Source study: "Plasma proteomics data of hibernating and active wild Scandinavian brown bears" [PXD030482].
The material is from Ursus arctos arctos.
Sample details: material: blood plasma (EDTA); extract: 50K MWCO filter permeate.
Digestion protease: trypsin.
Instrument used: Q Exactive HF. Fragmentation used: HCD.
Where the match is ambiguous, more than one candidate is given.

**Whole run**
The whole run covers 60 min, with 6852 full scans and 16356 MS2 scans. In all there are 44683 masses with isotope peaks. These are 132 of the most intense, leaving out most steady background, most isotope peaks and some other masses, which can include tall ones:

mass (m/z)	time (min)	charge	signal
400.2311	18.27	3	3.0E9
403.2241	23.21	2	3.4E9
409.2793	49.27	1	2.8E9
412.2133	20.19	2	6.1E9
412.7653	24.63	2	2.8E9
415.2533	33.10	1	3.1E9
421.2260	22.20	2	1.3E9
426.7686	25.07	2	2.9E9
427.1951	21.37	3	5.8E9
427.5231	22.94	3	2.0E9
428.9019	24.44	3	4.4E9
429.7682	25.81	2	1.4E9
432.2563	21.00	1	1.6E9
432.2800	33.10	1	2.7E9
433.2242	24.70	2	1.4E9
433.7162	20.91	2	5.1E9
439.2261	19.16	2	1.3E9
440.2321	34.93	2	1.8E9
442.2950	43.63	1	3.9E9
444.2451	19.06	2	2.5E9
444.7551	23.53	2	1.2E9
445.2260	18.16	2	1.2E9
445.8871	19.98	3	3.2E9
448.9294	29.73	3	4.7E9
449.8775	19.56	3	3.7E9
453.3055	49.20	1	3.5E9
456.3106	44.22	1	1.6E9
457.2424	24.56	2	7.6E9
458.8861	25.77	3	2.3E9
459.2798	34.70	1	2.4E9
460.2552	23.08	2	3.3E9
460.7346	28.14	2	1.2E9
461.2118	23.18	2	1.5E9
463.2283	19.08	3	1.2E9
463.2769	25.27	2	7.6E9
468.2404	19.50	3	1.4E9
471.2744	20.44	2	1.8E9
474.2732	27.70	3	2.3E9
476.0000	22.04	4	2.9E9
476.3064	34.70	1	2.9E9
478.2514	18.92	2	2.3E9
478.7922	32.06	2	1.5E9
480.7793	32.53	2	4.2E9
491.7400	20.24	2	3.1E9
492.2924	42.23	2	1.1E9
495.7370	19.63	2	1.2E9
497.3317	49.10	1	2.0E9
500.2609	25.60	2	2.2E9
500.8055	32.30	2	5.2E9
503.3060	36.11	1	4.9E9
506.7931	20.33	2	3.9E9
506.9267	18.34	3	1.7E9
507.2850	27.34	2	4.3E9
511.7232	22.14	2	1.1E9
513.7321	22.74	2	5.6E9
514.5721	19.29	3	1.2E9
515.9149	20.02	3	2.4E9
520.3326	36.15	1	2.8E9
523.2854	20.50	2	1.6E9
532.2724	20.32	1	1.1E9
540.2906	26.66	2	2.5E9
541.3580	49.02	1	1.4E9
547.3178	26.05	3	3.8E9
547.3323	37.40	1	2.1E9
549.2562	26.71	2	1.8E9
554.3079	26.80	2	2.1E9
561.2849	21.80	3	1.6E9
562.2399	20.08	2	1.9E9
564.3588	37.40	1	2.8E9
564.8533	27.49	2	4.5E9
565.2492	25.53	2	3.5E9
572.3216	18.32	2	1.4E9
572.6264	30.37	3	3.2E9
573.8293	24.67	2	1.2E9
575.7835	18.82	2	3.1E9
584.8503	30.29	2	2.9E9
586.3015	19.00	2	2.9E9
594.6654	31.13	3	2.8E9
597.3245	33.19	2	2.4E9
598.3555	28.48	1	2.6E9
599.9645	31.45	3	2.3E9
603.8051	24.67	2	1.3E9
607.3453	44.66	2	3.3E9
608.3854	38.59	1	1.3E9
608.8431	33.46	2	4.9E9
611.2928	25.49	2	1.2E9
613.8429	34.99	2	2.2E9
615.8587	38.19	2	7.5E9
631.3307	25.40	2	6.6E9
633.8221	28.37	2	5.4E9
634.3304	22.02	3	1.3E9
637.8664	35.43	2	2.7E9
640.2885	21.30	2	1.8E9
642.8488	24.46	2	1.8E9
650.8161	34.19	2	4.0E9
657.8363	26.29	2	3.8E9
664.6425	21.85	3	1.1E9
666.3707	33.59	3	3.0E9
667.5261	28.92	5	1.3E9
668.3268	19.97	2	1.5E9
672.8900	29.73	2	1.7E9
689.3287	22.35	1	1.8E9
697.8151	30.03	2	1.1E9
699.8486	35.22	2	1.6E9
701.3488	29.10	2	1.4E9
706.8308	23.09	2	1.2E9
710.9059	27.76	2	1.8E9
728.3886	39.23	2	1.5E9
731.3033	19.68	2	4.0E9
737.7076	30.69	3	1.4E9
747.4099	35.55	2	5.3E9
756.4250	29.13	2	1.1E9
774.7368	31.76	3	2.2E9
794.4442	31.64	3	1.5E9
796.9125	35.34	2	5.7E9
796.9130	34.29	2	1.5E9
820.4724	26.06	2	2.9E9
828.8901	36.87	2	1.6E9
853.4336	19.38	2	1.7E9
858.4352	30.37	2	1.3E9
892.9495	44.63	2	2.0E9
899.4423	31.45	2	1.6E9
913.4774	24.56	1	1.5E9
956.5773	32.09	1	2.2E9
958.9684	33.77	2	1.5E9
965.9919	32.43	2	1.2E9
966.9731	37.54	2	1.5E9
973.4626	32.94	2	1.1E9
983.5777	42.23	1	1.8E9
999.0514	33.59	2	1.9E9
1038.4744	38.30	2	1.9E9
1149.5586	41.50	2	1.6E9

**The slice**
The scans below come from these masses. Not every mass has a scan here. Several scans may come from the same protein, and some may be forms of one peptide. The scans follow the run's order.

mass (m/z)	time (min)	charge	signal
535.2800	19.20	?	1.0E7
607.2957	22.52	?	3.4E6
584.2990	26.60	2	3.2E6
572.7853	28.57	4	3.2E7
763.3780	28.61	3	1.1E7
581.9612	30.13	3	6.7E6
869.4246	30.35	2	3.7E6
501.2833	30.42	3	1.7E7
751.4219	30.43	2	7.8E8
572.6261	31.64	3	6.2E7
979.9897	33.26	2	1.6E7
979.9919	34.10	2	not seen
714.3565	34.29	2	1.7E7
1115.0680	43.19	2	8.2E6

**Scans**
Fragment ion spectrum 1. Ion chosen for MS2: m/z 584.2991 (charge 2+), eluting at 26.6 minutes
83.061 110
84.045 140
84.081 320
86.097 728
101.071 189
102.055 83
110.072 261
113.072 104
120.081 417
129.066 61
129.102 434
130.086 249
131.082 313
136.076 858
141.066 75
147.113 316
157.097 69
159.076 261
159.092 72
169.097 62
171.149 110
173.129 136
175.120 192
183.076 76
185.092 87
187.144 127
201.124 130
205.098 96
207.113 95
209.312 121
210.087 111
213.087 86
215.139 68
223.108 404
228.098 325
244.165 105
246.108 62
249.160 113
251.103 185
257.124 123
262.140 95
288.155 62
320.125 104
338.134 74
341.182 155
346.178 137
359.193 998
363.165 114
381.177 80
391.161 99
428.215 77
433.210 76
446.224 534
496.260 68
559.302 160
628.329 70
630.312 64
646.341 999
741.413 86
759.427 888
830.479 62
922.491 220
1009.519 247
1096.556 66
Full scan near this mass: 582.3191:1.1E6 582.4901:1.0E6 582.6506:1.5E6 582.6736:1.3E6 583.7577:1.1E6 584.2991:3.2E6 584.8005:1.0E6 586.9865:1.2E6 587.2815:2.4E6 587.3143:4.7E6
Fragment ions:
84.081 → imm K-NH3
86.097 → imm L/I
129.102 → y1-H2O
130.086 → y1-NH3
131.082 → a2
136.076 → imm Y
141.066 → b2-H2O
147.113 → y1
157.097 → int(SP-CO)
159.076 → b2
173.129 → int(LS-CO)
185.092 → int(SP)
201.124 → int(LS)
213.087 → int(PD)
223.108 → int(SY-CO)
228.098 → b3-H2O
246.108 → b3
251.103 → int(SY)
262.140 → y2
288.155 → int(SLS)
320.125 → int(SSY-H2O)
338.134 → int(SSY)
341.182 → y3-H2O
359.193 → y3
391.161 → b4-H2O
428.215 → y4-H2O
446.224 → y4
496.260 → y9-H2O^2
628.329 → y6-H2O
646.341 → y6
741.413 → y7-H2O
759.427 → y7
922.491 → y8
1009.519 → y9
1096.556 → y10
Call: ASSYLSLSPDK (firm, 99%)

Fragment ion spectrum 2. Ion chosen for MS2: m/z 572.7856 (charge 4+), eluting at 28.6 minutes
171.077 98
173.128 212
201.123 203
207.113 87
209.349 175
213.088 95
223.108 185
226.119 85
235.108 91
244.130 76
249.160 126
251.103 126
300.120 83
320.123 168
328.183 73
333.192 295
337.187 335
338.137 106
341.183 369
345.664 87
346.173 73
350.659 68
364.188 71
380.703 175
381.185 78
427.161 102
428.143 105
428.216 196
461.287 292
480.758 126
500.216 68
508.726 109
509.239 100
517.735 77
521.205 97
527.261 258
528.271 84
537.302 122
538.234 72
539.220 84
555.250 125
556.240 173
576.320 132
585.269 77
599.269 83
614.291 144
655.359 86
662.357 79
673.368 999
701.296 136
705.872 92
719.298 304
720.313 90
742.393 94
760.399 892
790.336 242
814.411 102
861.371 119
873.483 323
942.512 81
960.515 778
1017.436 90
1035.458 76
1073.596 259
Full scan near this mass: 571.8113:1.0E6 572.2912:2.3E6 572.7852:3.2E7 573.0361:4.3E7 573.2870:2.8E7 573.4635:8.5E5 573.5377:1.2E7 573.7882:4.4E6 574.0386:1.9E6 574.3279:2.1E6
Fragment ions:
173.128 → int(LS-CO)
201.123 → int(LS)
207.113 → int(YA-CO)
213.088 → int(PD)
223.108 → int(SY-CO)
235.108 → int(YA)
244.130 → int(DK)
251.103 → int(SY)
300.120 → int(SPD)
320.123 → int(SSY-H2O)
328.183 → y5-H2O^2
333.192 → y2
337.187 → y5^2
338.137 → int(SSY)
341.183 → int(PDK)
346.173 → int(SYL-H2O)
364.188 → int(SYL)
380.703 → y6^2
427.161 → b4-H2O
428.143 → b4-NH3
428.216 → int(SPDK)
461.287 → y3
480.758 → y8^2
517.735 → b10-H2O^2
527.261 → int(PDKW)
537.302 → y9^2
555.250 → b5-H2O
556.240 → b5-NH3
655.359 → y5-H2O
662.357 → y11^2
673.368 → y5
705.872 → y12^2
719.298 → b6-NH3
742.393 → y6-H2O
760.399 → y6
790.336 → b7-NH3
861.371 → b8-NH3
873.483 → y7
942.512 → y8-H2O
960.515 → y8
1073.596 → y9
Call: QSN[+0.9840]NKYAASSYLSLSPDKWK (tentative, 60%) or QSNN[+0.9840]KYAASSYLSLSPDKWK (speculative, 35%)

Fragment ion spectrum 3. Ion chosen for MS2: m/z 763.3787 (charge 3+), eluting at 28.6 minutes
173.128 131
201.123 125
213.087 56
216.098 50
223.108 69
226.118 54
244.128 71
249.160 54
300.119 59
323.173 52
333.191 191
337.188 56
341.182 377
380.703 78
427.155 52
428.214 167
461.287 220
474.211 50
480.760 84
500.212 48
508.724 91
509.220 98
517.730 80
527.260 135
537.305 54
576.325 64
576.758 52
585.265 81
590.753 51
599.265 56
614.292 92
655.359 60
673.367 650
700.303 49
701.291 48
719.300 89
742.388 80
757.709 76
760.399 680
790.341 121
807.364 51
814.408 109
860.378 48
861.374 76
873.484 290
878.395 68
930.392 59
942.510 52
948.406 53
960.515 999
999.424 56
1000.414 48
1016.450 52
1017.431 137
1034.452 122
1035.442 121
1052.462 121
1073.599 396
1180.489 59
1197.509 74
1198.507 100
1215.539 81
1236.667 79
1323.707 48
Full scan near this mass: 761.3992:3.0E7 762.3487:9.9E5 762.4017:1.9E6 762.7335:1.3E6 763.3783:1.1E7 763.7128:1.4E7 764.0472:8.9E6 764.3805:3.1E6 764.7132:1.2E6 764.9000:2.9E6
Fragment ions:
173.128 → int(LS-CO)
201.123 → int(LS)
213.087 → int(PD)
216.098 → b2
244.128 → int(N[+0.9840]K)
300.119 → int(SPD)
333.191 → y2
337.188 → y5^2
341.182 → int(PDK)
380.703 → y6^2
427.155 → b4-H2O
428.214 → int(SPDK)
461.287 → y3
474.211 → b9-H2O^2
480.760 → y8^2
517.730 → b10-H2O^2
527.260 → int(PDKW)
537.305 → y9^2
599.265 → b11-H2O^2
655.359 → y5-H2O
673.367 → y5
719.300 → b6-NH3
742.388 → y6-H2O
757.709 → precursor-NH3^3
760.399 → y6
790.341 → b7-NH3
807.364 → b7
861.374 → b8-NH3
873.484 → y7
878.395 → b8
942.510 → y8-H2O
948.406 → b9-NH3
960.515 → y8
1034.452 → b10-H2O
1035.442 → b10-NH3
1052.462 → b10
1073.599 → y9
1197.509 → b11-H2O
1198.507 → b11-NH3
1215.539 → b11
1236.667 → y10
1323.707 → y11
Call: QSNN[+0.9840]KYAASSYLSLSPDKWK (tentative, 55%) or QSN[+0.9840]NKYAASSYLSLSPDKWK (tentative, 40%)

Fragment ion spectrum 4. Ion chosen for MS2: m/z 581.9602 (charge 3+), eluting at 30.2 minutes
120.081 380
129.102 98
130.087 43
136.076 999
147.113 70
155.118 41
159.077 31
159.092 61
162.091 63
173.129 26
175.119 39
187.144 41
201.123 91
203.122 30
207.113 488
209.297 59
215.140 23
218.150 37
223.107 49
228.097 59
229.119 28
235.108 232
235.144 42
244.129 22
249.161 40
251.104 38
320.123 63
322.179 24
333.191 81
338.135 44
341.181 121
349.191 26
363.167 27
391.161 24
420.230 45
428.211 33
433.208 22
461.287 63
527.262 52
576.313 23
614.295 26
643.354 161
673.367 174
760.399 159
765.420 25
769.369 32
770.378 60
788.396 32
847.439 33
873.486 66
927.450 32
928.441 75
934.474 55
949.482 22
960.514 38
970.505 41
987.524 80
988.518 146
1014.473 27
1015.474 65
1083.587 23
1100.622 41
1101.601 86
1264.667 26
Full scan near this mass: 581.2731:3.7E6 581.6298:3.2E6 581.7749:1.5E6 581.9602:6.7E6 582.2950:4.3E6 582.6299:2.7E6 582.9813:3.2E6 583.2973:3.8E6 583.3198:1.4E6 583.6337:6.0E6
Fragment ions:
129.102 → y1-H2O
130.087 → y1-NH3
136.076 → imm Y
147.113 → y1
159.077 → int(AS)
159.092 → imm W
173.129 → int(LS-CO)
201.123 → int(LS)
207.113 → a2
223.107 → int(SY-CO)
229.119 → int(LS[+27.9949])
235.108 → b2
244.129 → int(DK)
251.104 → int(SY)
320.123 → int(SSY-H2O)
333.191 → y2
338.135 → int(SSY)
341.181 → int(PDK)
428.211 → int(SPDK)
461.287 → y3
527.262 → int(PDKW)
576.313 → y4
673.367 → y5
760.399 → y6
873.486 → y7
970.505 → y8-H2O
988.518 → y8
1083.587 → y9-H2O
1101.601 → y9
1264.667 → y10
Call: YAASSYLS[+27.9949]LSPDKWK (good, 90%)

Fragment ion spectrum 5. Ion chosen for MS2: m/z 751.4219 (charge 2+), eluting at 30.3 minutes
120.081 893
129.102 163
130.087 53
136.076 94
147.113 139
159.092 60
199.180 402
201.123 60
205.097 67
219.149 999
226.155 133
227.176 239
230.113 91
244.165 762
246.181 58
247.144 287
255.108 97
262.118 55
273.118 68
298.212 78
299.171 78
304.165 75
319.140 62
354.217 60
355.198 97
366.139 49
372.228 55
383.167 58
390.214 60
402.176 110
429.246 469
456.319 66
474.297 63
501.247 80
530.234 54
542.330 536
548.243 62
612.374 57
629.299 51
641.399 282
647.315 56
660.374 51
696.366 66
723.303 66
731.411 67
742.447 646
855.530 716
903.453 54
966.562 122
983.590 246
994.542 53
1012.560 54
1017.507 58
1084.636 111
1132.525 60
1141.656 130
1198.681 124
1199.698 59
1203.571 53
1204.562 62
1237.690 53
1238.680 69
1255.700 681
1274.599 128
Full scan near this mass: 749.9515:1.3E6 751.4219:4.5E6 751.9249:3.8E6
Fragment ions:
120.081 → imm F
129.102 → y1-H2O
130.087 → y1-NH3
147.113 → y1
201.123 → int(TV)
205.097 → int(FG)
219.149 → a2
226.155 → y2-H2O
230.113 → int(TQ)
244.165 → y2
247.144 → b2
262.118 → int(FGG)
273.118 → int(GGGT)
299.171 → int(LGQ)
304.165 → b3
319.140 → int(FGGG)
355.198 → y3-NH3
372.228 → y3
429.246 → y4
501.247 → b6-H2O
542.330 → y5
629.299 → b7-H2O
641.399 → y6
647.315 → b7
742.447 → y7
855.530 → y8
966.562 → y9-NH3
983.590 → y9
1084.636 → y10
1141.656 → y11
1198.681 → y12
1237.690 → y13-H2O
1238.680 → y13-NH3
1255.700 → y13
Call: VFGGGTQLTVLGQPK (firm, 99%)

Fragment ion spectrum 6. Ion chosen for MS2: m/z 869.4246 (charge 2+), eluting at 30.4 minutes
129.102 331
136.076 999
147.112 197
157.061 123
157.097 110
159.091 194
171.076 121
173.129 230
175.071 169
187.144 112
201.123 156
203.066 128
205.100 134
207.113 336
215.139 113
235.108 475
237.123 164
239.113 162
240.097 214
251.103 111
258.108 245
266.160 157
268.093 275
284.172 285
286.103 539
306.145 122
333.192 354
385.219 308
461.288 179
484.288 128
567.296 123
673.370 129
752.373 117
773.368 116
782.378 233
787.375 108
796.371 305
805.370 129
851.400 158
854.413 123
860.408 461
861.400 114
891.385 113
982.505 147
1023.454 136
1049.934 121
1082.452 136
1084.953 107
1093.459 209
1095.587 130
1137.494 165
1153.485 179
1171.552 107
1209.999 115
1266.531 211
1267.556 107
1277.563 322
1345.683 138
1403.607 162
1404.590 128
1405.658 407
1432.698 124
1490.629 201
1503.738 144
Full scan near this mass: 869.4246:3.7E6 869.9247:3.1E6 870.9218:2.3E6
Against scan 4, this peptide measures about 6.02 Da lighter. The peaks in common include that scan's b2, y1, y2 and y3. Moved by the same mass: that scan's y8 to 982.505, y9 to 1095.587.
Fragment ions:
129.102 → y1-H2O
136.076 → imm Y
147.112 → y1
157.061 → int(SS-H2O)
159.091 → imm W
173.129 → int(LS-CO)
175.071 → int(SS)
201.123 → int(LS)
207.113 → a2
235.108 → b2
251.103 → int(SY)
306.145 → b3
333.192 → y2
461.288 → y3
752.373 → y13^2
782.378 → y6
787.375 → b14-H2O^2
796.371 → b14^2
860.408 → precursor-H2O^2
982.505 → y8
1095.587 → y9
1277.563 → b12
1345.683 → y11
1405.658 → b13
1432.698 → y12
1503.738 → y13
Call: YAASSYLSLSPDKWK plus a sodium ion in place of a proton (+21.982 Da), site not determined (good, 90%)

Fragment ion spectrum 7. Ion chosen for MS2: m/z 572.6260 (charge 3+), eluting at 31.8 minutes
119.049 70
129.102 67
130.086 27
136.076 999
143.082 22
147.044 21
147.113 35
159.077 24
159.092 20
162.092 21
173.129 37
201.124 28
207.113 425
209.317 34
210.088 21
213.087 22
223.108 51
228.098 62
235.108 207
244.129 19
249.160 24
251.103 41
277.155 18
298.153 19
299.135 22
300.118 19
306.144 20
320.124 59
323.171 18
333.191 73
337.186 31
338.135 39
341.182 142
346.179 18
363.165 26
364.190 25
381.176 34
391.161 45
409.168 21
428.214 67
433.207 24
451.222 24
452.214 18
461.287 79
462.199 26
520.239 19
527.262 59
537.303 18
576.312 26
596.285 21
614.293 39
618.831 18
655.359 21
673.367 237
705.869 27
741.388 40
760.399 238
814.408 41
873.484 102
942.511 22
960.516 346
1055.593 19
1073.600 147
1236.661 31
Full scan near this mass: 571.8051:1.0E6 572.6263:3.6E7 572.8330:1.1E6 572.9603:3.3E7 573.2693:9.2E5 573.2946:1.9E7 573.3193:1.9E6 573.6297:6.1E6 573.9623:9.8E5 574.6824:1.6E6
Compared with scan 6, this peptide measures about 21.98 Da lighter. Shared peaks include scan 6's b2, b3, y1, y2 and y3. Moved by the same mass, divided by the ion's charge: that scan's y6 to 760.399, y8 to 960.516, y9 to 1073.600, y13^2 to 741.388.
Fragment ions:
129.102 → y1-H2O
130.086 → y1-NH3
136.076 → imm Y
143.082 → int(AA)
147.113 → y1
159.077 → int(AS)
159.092 → imm W
173.129 → int(LS-CO)
201.124 → int(LS)
207.113 → a2
213.087 → int(PD)
223.108 → int(SY-CO)
235.108 → b2
244.129 → int(DK)
249.160 → int(YL-CO)
251.103 → int(SY)
277.155 → int(YL)
300.118 → int(SPD)
306.144 → b3
320.124 → int(SSY-H2O)
333.191 → y2
337.186 → y5^2
338.135 → int(SSY)
341.182 → int(PDK)
346.179 → int(SYL-H2O)
364.190 → int(SYL)
428.214 → int(SPDK)
451.222 → int(SSYL)
461.287 → y3
462.199 → b5-H2O
527.262 → int(PDKW)
537.303 → y9^2
576.312 → y4
618.831 → y10^2
655.359 → y5-H2O
673.367 → y5
705.869 → y12^2
741.388 → y13^2
760.399 → y6
873.484 → y7
942.511 → y8-H2O
960.516 → y8
1055.593 → y9-H2O
1073.600 → y9
1236.661 → y10
Call: YAASSYLSLSPDKWK (firm, 99%)

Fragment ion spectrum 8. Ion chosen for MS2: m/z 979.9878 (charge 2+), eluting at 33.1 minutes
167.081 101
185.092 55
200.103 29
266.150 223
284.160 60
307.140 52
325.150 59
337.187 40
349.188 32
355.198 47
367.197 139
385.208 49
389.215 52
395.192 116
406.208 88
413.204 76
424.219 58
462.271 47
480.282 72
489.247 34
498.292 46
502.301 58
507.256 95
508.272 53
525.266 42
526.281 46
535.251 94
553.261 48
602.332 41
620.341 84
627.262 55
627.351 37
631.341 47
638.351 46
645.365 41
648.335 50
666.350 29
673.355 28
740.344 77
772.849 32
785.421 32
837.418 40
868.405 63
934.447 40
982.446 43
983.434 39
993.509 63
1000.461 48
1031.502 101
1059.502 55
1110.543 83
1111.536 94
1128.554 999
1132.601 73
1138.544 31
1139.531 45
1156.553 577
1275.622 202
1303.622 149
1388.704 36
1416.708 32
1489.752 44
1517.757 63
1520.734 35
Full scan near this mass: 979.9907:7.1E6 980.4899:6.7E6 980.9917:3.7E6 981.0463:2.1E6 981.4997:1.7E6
Fragment ions:
266.150 → int(PSV-H2O)
284.160 → int(PSV)
325.150 → b4-H2O
355.198 → int(APSV)
385.208 → int(PSVT)
389.215 → y4
424.219 → b5-H2O
498.292 → int(PSVTL)
502.301 → y5
525.266 → b6-H2O
631.341 → y6
638.351 → b7-H2O
645.365 → int(PSVTLF)
785.421 → b8-H2O
1059.502 → y10
1138.544 → y11-H2O
1139.531 → y11-NH3
1156.553 → y11
1303.622 → y12
1416.708 → y13
1517.757 → y14
Call: SAPSVTLFPPSS[+27.9949]EELGANK (fair, 75%) or anything else (speculative, 25%)

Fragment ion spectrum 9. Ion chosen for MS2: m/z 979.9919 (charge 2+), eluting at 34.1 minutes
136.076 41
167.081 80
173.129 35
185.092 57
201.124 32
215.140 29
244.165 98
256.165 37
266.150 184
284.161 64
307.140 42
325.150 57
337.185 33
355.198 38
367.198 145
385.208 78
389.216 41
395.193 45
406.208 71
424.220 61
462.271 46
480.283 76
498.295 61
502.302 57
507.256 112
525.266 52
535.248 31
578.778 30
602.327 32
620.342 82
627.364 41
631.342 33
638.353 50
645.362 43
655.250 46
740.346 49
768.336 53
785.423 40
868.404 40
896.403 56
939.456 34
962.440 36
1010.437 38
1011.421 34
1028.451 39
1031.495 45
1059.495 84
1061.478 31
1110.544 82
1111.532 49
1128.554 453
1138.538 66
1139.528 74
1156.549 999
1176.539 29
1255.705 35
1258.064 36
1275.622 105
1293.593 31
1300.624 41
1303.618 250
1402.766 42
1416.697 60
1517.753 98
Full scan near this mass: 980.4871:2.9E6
Fragment ions:
167.081 → int(PS-H2O)
173.129 → int(VT-CO)
185.092 → int(PS)
201.124 → int(VT)
215.140 → int(TL)
266.150 → int(PSV-H2O)
284.161 → int(PSV)
325.150 → b4-H2O
355.198 → int(APSV)
385.208 → int(PSVT)
389.216 → y4
424.220 → b5-H2O
498.295 → int(PSVTL)
502.302 → y5
525.266 → b6-H2O
578.778 → y11^2
631.342 → y6
638.353 → b7-H2O
645.362 → int(PSVTLF)
785.423 → b8-H2O
962.440 → y9
1059.495 → y10
1138.538 → y11-H2O
1139.528 → y11-NH3
1156.549 → y11
1303.618 → y12
1416.697 → y13
1517.753 → y14
Call: SAPSVTLFPPSS[+27.9949]EELGANK (good, 85%) or anything else (speculative, 15%)

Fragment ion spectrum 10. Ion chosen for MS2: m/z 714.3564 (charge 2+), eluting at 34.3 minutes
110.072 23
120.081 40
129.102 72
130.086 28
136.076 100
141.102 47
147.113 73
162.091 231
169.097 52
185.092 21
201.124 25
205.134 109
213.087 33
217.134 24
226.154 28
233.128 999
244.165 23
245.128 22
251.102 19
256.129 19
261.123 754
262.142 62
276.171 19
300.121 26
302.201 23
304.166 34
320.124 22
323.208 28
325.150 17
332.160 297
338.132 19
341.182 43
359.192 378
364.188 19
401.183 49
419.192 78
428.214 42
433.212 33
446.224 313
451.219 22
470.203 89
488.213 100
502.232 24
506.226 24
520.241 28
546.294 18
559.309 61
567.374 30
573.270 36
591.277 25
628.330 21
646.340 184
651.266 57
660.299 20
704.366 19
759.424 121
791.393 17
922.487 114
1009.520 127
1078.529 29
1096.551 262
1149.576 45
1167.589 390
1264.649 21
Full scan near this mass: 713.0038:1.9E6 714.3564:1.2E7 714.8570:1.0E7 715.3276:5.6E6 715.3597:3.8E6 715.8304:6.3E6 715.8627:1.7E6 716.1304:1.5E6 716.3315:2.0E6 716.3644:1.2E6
Against scan 1, the neutral mass is about 260.11 Da heavier. The peaks in common include scan 1's y2, y3, y4, y6, y7, y8, y9 and y10. Shifted by that mass: that scan's b2 to 419.192 (b4 here), b3 to 506.226 (b5 here).
Fragment ions:
129.102 → y1-H2O
130.086 → y1-NH3
136.076 → imm Y
147.113 → y1
162.091 → a1
185.092 → int(SP)
201.124 → int(LS)
213.087 → int(PD)
233.128 → a2
251.102 → int(SY)
261.123 → b2
262.142 → y2
300.121 → int(SPD)
304.166 → a3
320.124 → int(SSY-H2O)
332.160 → b3
338.132 → int(SSY)
341.182 → y3-H2O
359.192 → y3
364.188 → int(SYL)
401.183 → b4-H2O
419.192 → b4
428.214 → y4-H2O
446.224 → y4
451.219 → int(SSYL)
488.213 → b5-H2O
506.226 → b5
559.309 → y5
628.330 → y6-H2O
646.340 → y6
759.424 → y7
922.487 → y8
1009.520 → y9
1096.551 → y10
1149.576 → y11-H2O
1167.589 → y11
Call: [+26.0157]-YAASSYLSLSPDK (tentative, 60%) or anything else (tentative, 40%)

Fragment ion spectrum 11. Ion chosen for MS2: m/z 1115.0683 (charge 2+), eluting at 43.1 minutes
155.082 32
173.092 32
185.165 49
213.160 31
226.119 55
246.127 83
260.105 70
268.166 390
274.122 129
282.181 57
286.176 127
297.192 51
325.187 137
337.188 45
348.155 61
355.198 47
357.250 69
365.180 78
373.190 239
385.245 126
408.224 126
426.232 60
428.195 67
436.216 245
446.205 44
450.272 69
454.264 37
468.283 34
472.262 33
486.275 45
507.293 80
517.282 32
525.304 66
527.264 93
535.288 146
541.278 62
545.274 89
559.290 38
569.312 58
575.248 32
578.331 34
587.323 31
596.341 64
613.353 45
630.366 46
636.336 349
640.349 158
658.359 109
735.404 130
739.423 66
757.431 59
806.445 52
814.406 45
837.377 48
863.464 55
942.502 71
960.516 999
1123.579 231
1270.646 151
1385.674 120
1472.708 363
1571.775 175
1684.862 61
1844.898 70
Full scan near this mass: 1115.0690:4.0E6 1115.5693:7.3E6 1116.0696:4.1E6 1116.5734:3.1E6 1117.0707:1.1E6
Fragment ions:
155.082 → b2-H2O
173.092 → b2
185.165 → int(LV-CO)
213.160 → int(LV)
226.119 → int(PGA)
246.127 → int(C[+57.0215]L-CO)
260.105 → int(VC[+57.0215])
268.166 → b3-H2O
274.122 → int(C[+57.0215]L)
286.176 → b3
325.187 → int(PGAV)
348.155 → y2-NH3
357.250 → a4
365.180 → y2
373.190 → int(LVC[+57.0215])
385.245 → b4
426.232 → int(PGAVT)
436.216 → y3
472.262 → int(VC[+57.0215]LV)
486.275 → int(LVC[+57.0215]L)
517.282 → a5
525.304 → int(PGAVTV)
527.264 → b5-H2O
535.288 → y4
545.274 → b5
630.366 → a6
636.336 → y5
640.349 → b6-H2O
658.359 → b6
735.404 → y6
739.423 → b7-H2O
757.431 → b7
806.445 → y7
863.464 → y8
942.502 → y9-H2O
960.516 → y9
1123.579 → y10
1270.646 → y11
1385.674 → y12
1472.708 → y13
1571.775 → y14
1684.862 → y15
1844.898 → y16
Call: ATLVC[+57.0215]LVSDFYPGAVTVAW[+31.9898]K (good, 90%)

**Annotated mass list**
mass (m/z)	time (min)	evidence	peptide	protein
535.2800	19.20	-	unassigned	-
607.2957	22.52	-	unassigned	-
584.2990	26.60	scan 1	ASSYLSLSPDK	Ig-like domain-containing protein (A0A452QAK1)
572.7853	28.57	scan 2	QSN[+0.9840]NKYAASSYLSLSPDKWK (site uncertain)	Ig-like domain-containing protein (A0A452QAK1)
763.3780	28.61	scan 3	QSNN[+0.9840]KYAASSYLSLSPDKWK (site uncertain)	Ig-like domain-containing protein (A0A452QAK1)
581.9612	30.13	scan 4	YAASSYLS[+27.9949]LSPDKWK	Ig-like domain-containing protein (A0A452QAK1)
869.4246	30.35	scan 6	YAASSYLSLSPDKWK with a sodium ion in place of a proton (+21.982 Da) (unlocalised)	Ig-like domain-containing protein (A0A452QAK1)
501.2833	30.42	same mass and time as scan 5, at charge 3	VFGGGTQLTVLGQPK	Ig-like domain-containing protein (A0A452QAK1)
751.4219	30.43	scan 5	VFGGGTQLTVLGQPK	Ig-like domain-containing protein (A0A452QAK1)
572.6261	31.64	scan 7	YAASSYLSLSPDKWK	Ig-like domain-containing protein (A0A452QAK1)
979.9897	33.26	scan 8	SAPSVTLFPPSS[+27.9949]EELGANK (uncertain)	a variant or close relative of Ig-like domain-containing protein (A0A452QAK1), if the peptide is right
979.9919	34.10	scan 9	SAPSVTLFPPSS[+27.9949]EELGANK	a variant or close relative of Ig-like domain-containing protein (A0A452QAK1)
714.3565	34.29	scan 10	[+26.0157]-YAASSYLSLSPDK (uncertain)	Ig-like domain-containing protein (A0A452QAK1), if the peptide is right
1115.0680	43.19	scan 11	ATLVC[+57.0215]LVSDFYPGAVTVAW[+31.9898]K	Ig-like domain-containing protein (A0A452QAK1)

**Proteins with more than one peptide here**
- Scans 1, 2, 3, 4, 5, 6, 7, 9 and 11: 6 peptides of Ig-like domain-containing protein (A0A452QAK1, Ursus americanus) or of its close relatives. Scans 8 and 10 may belong here too.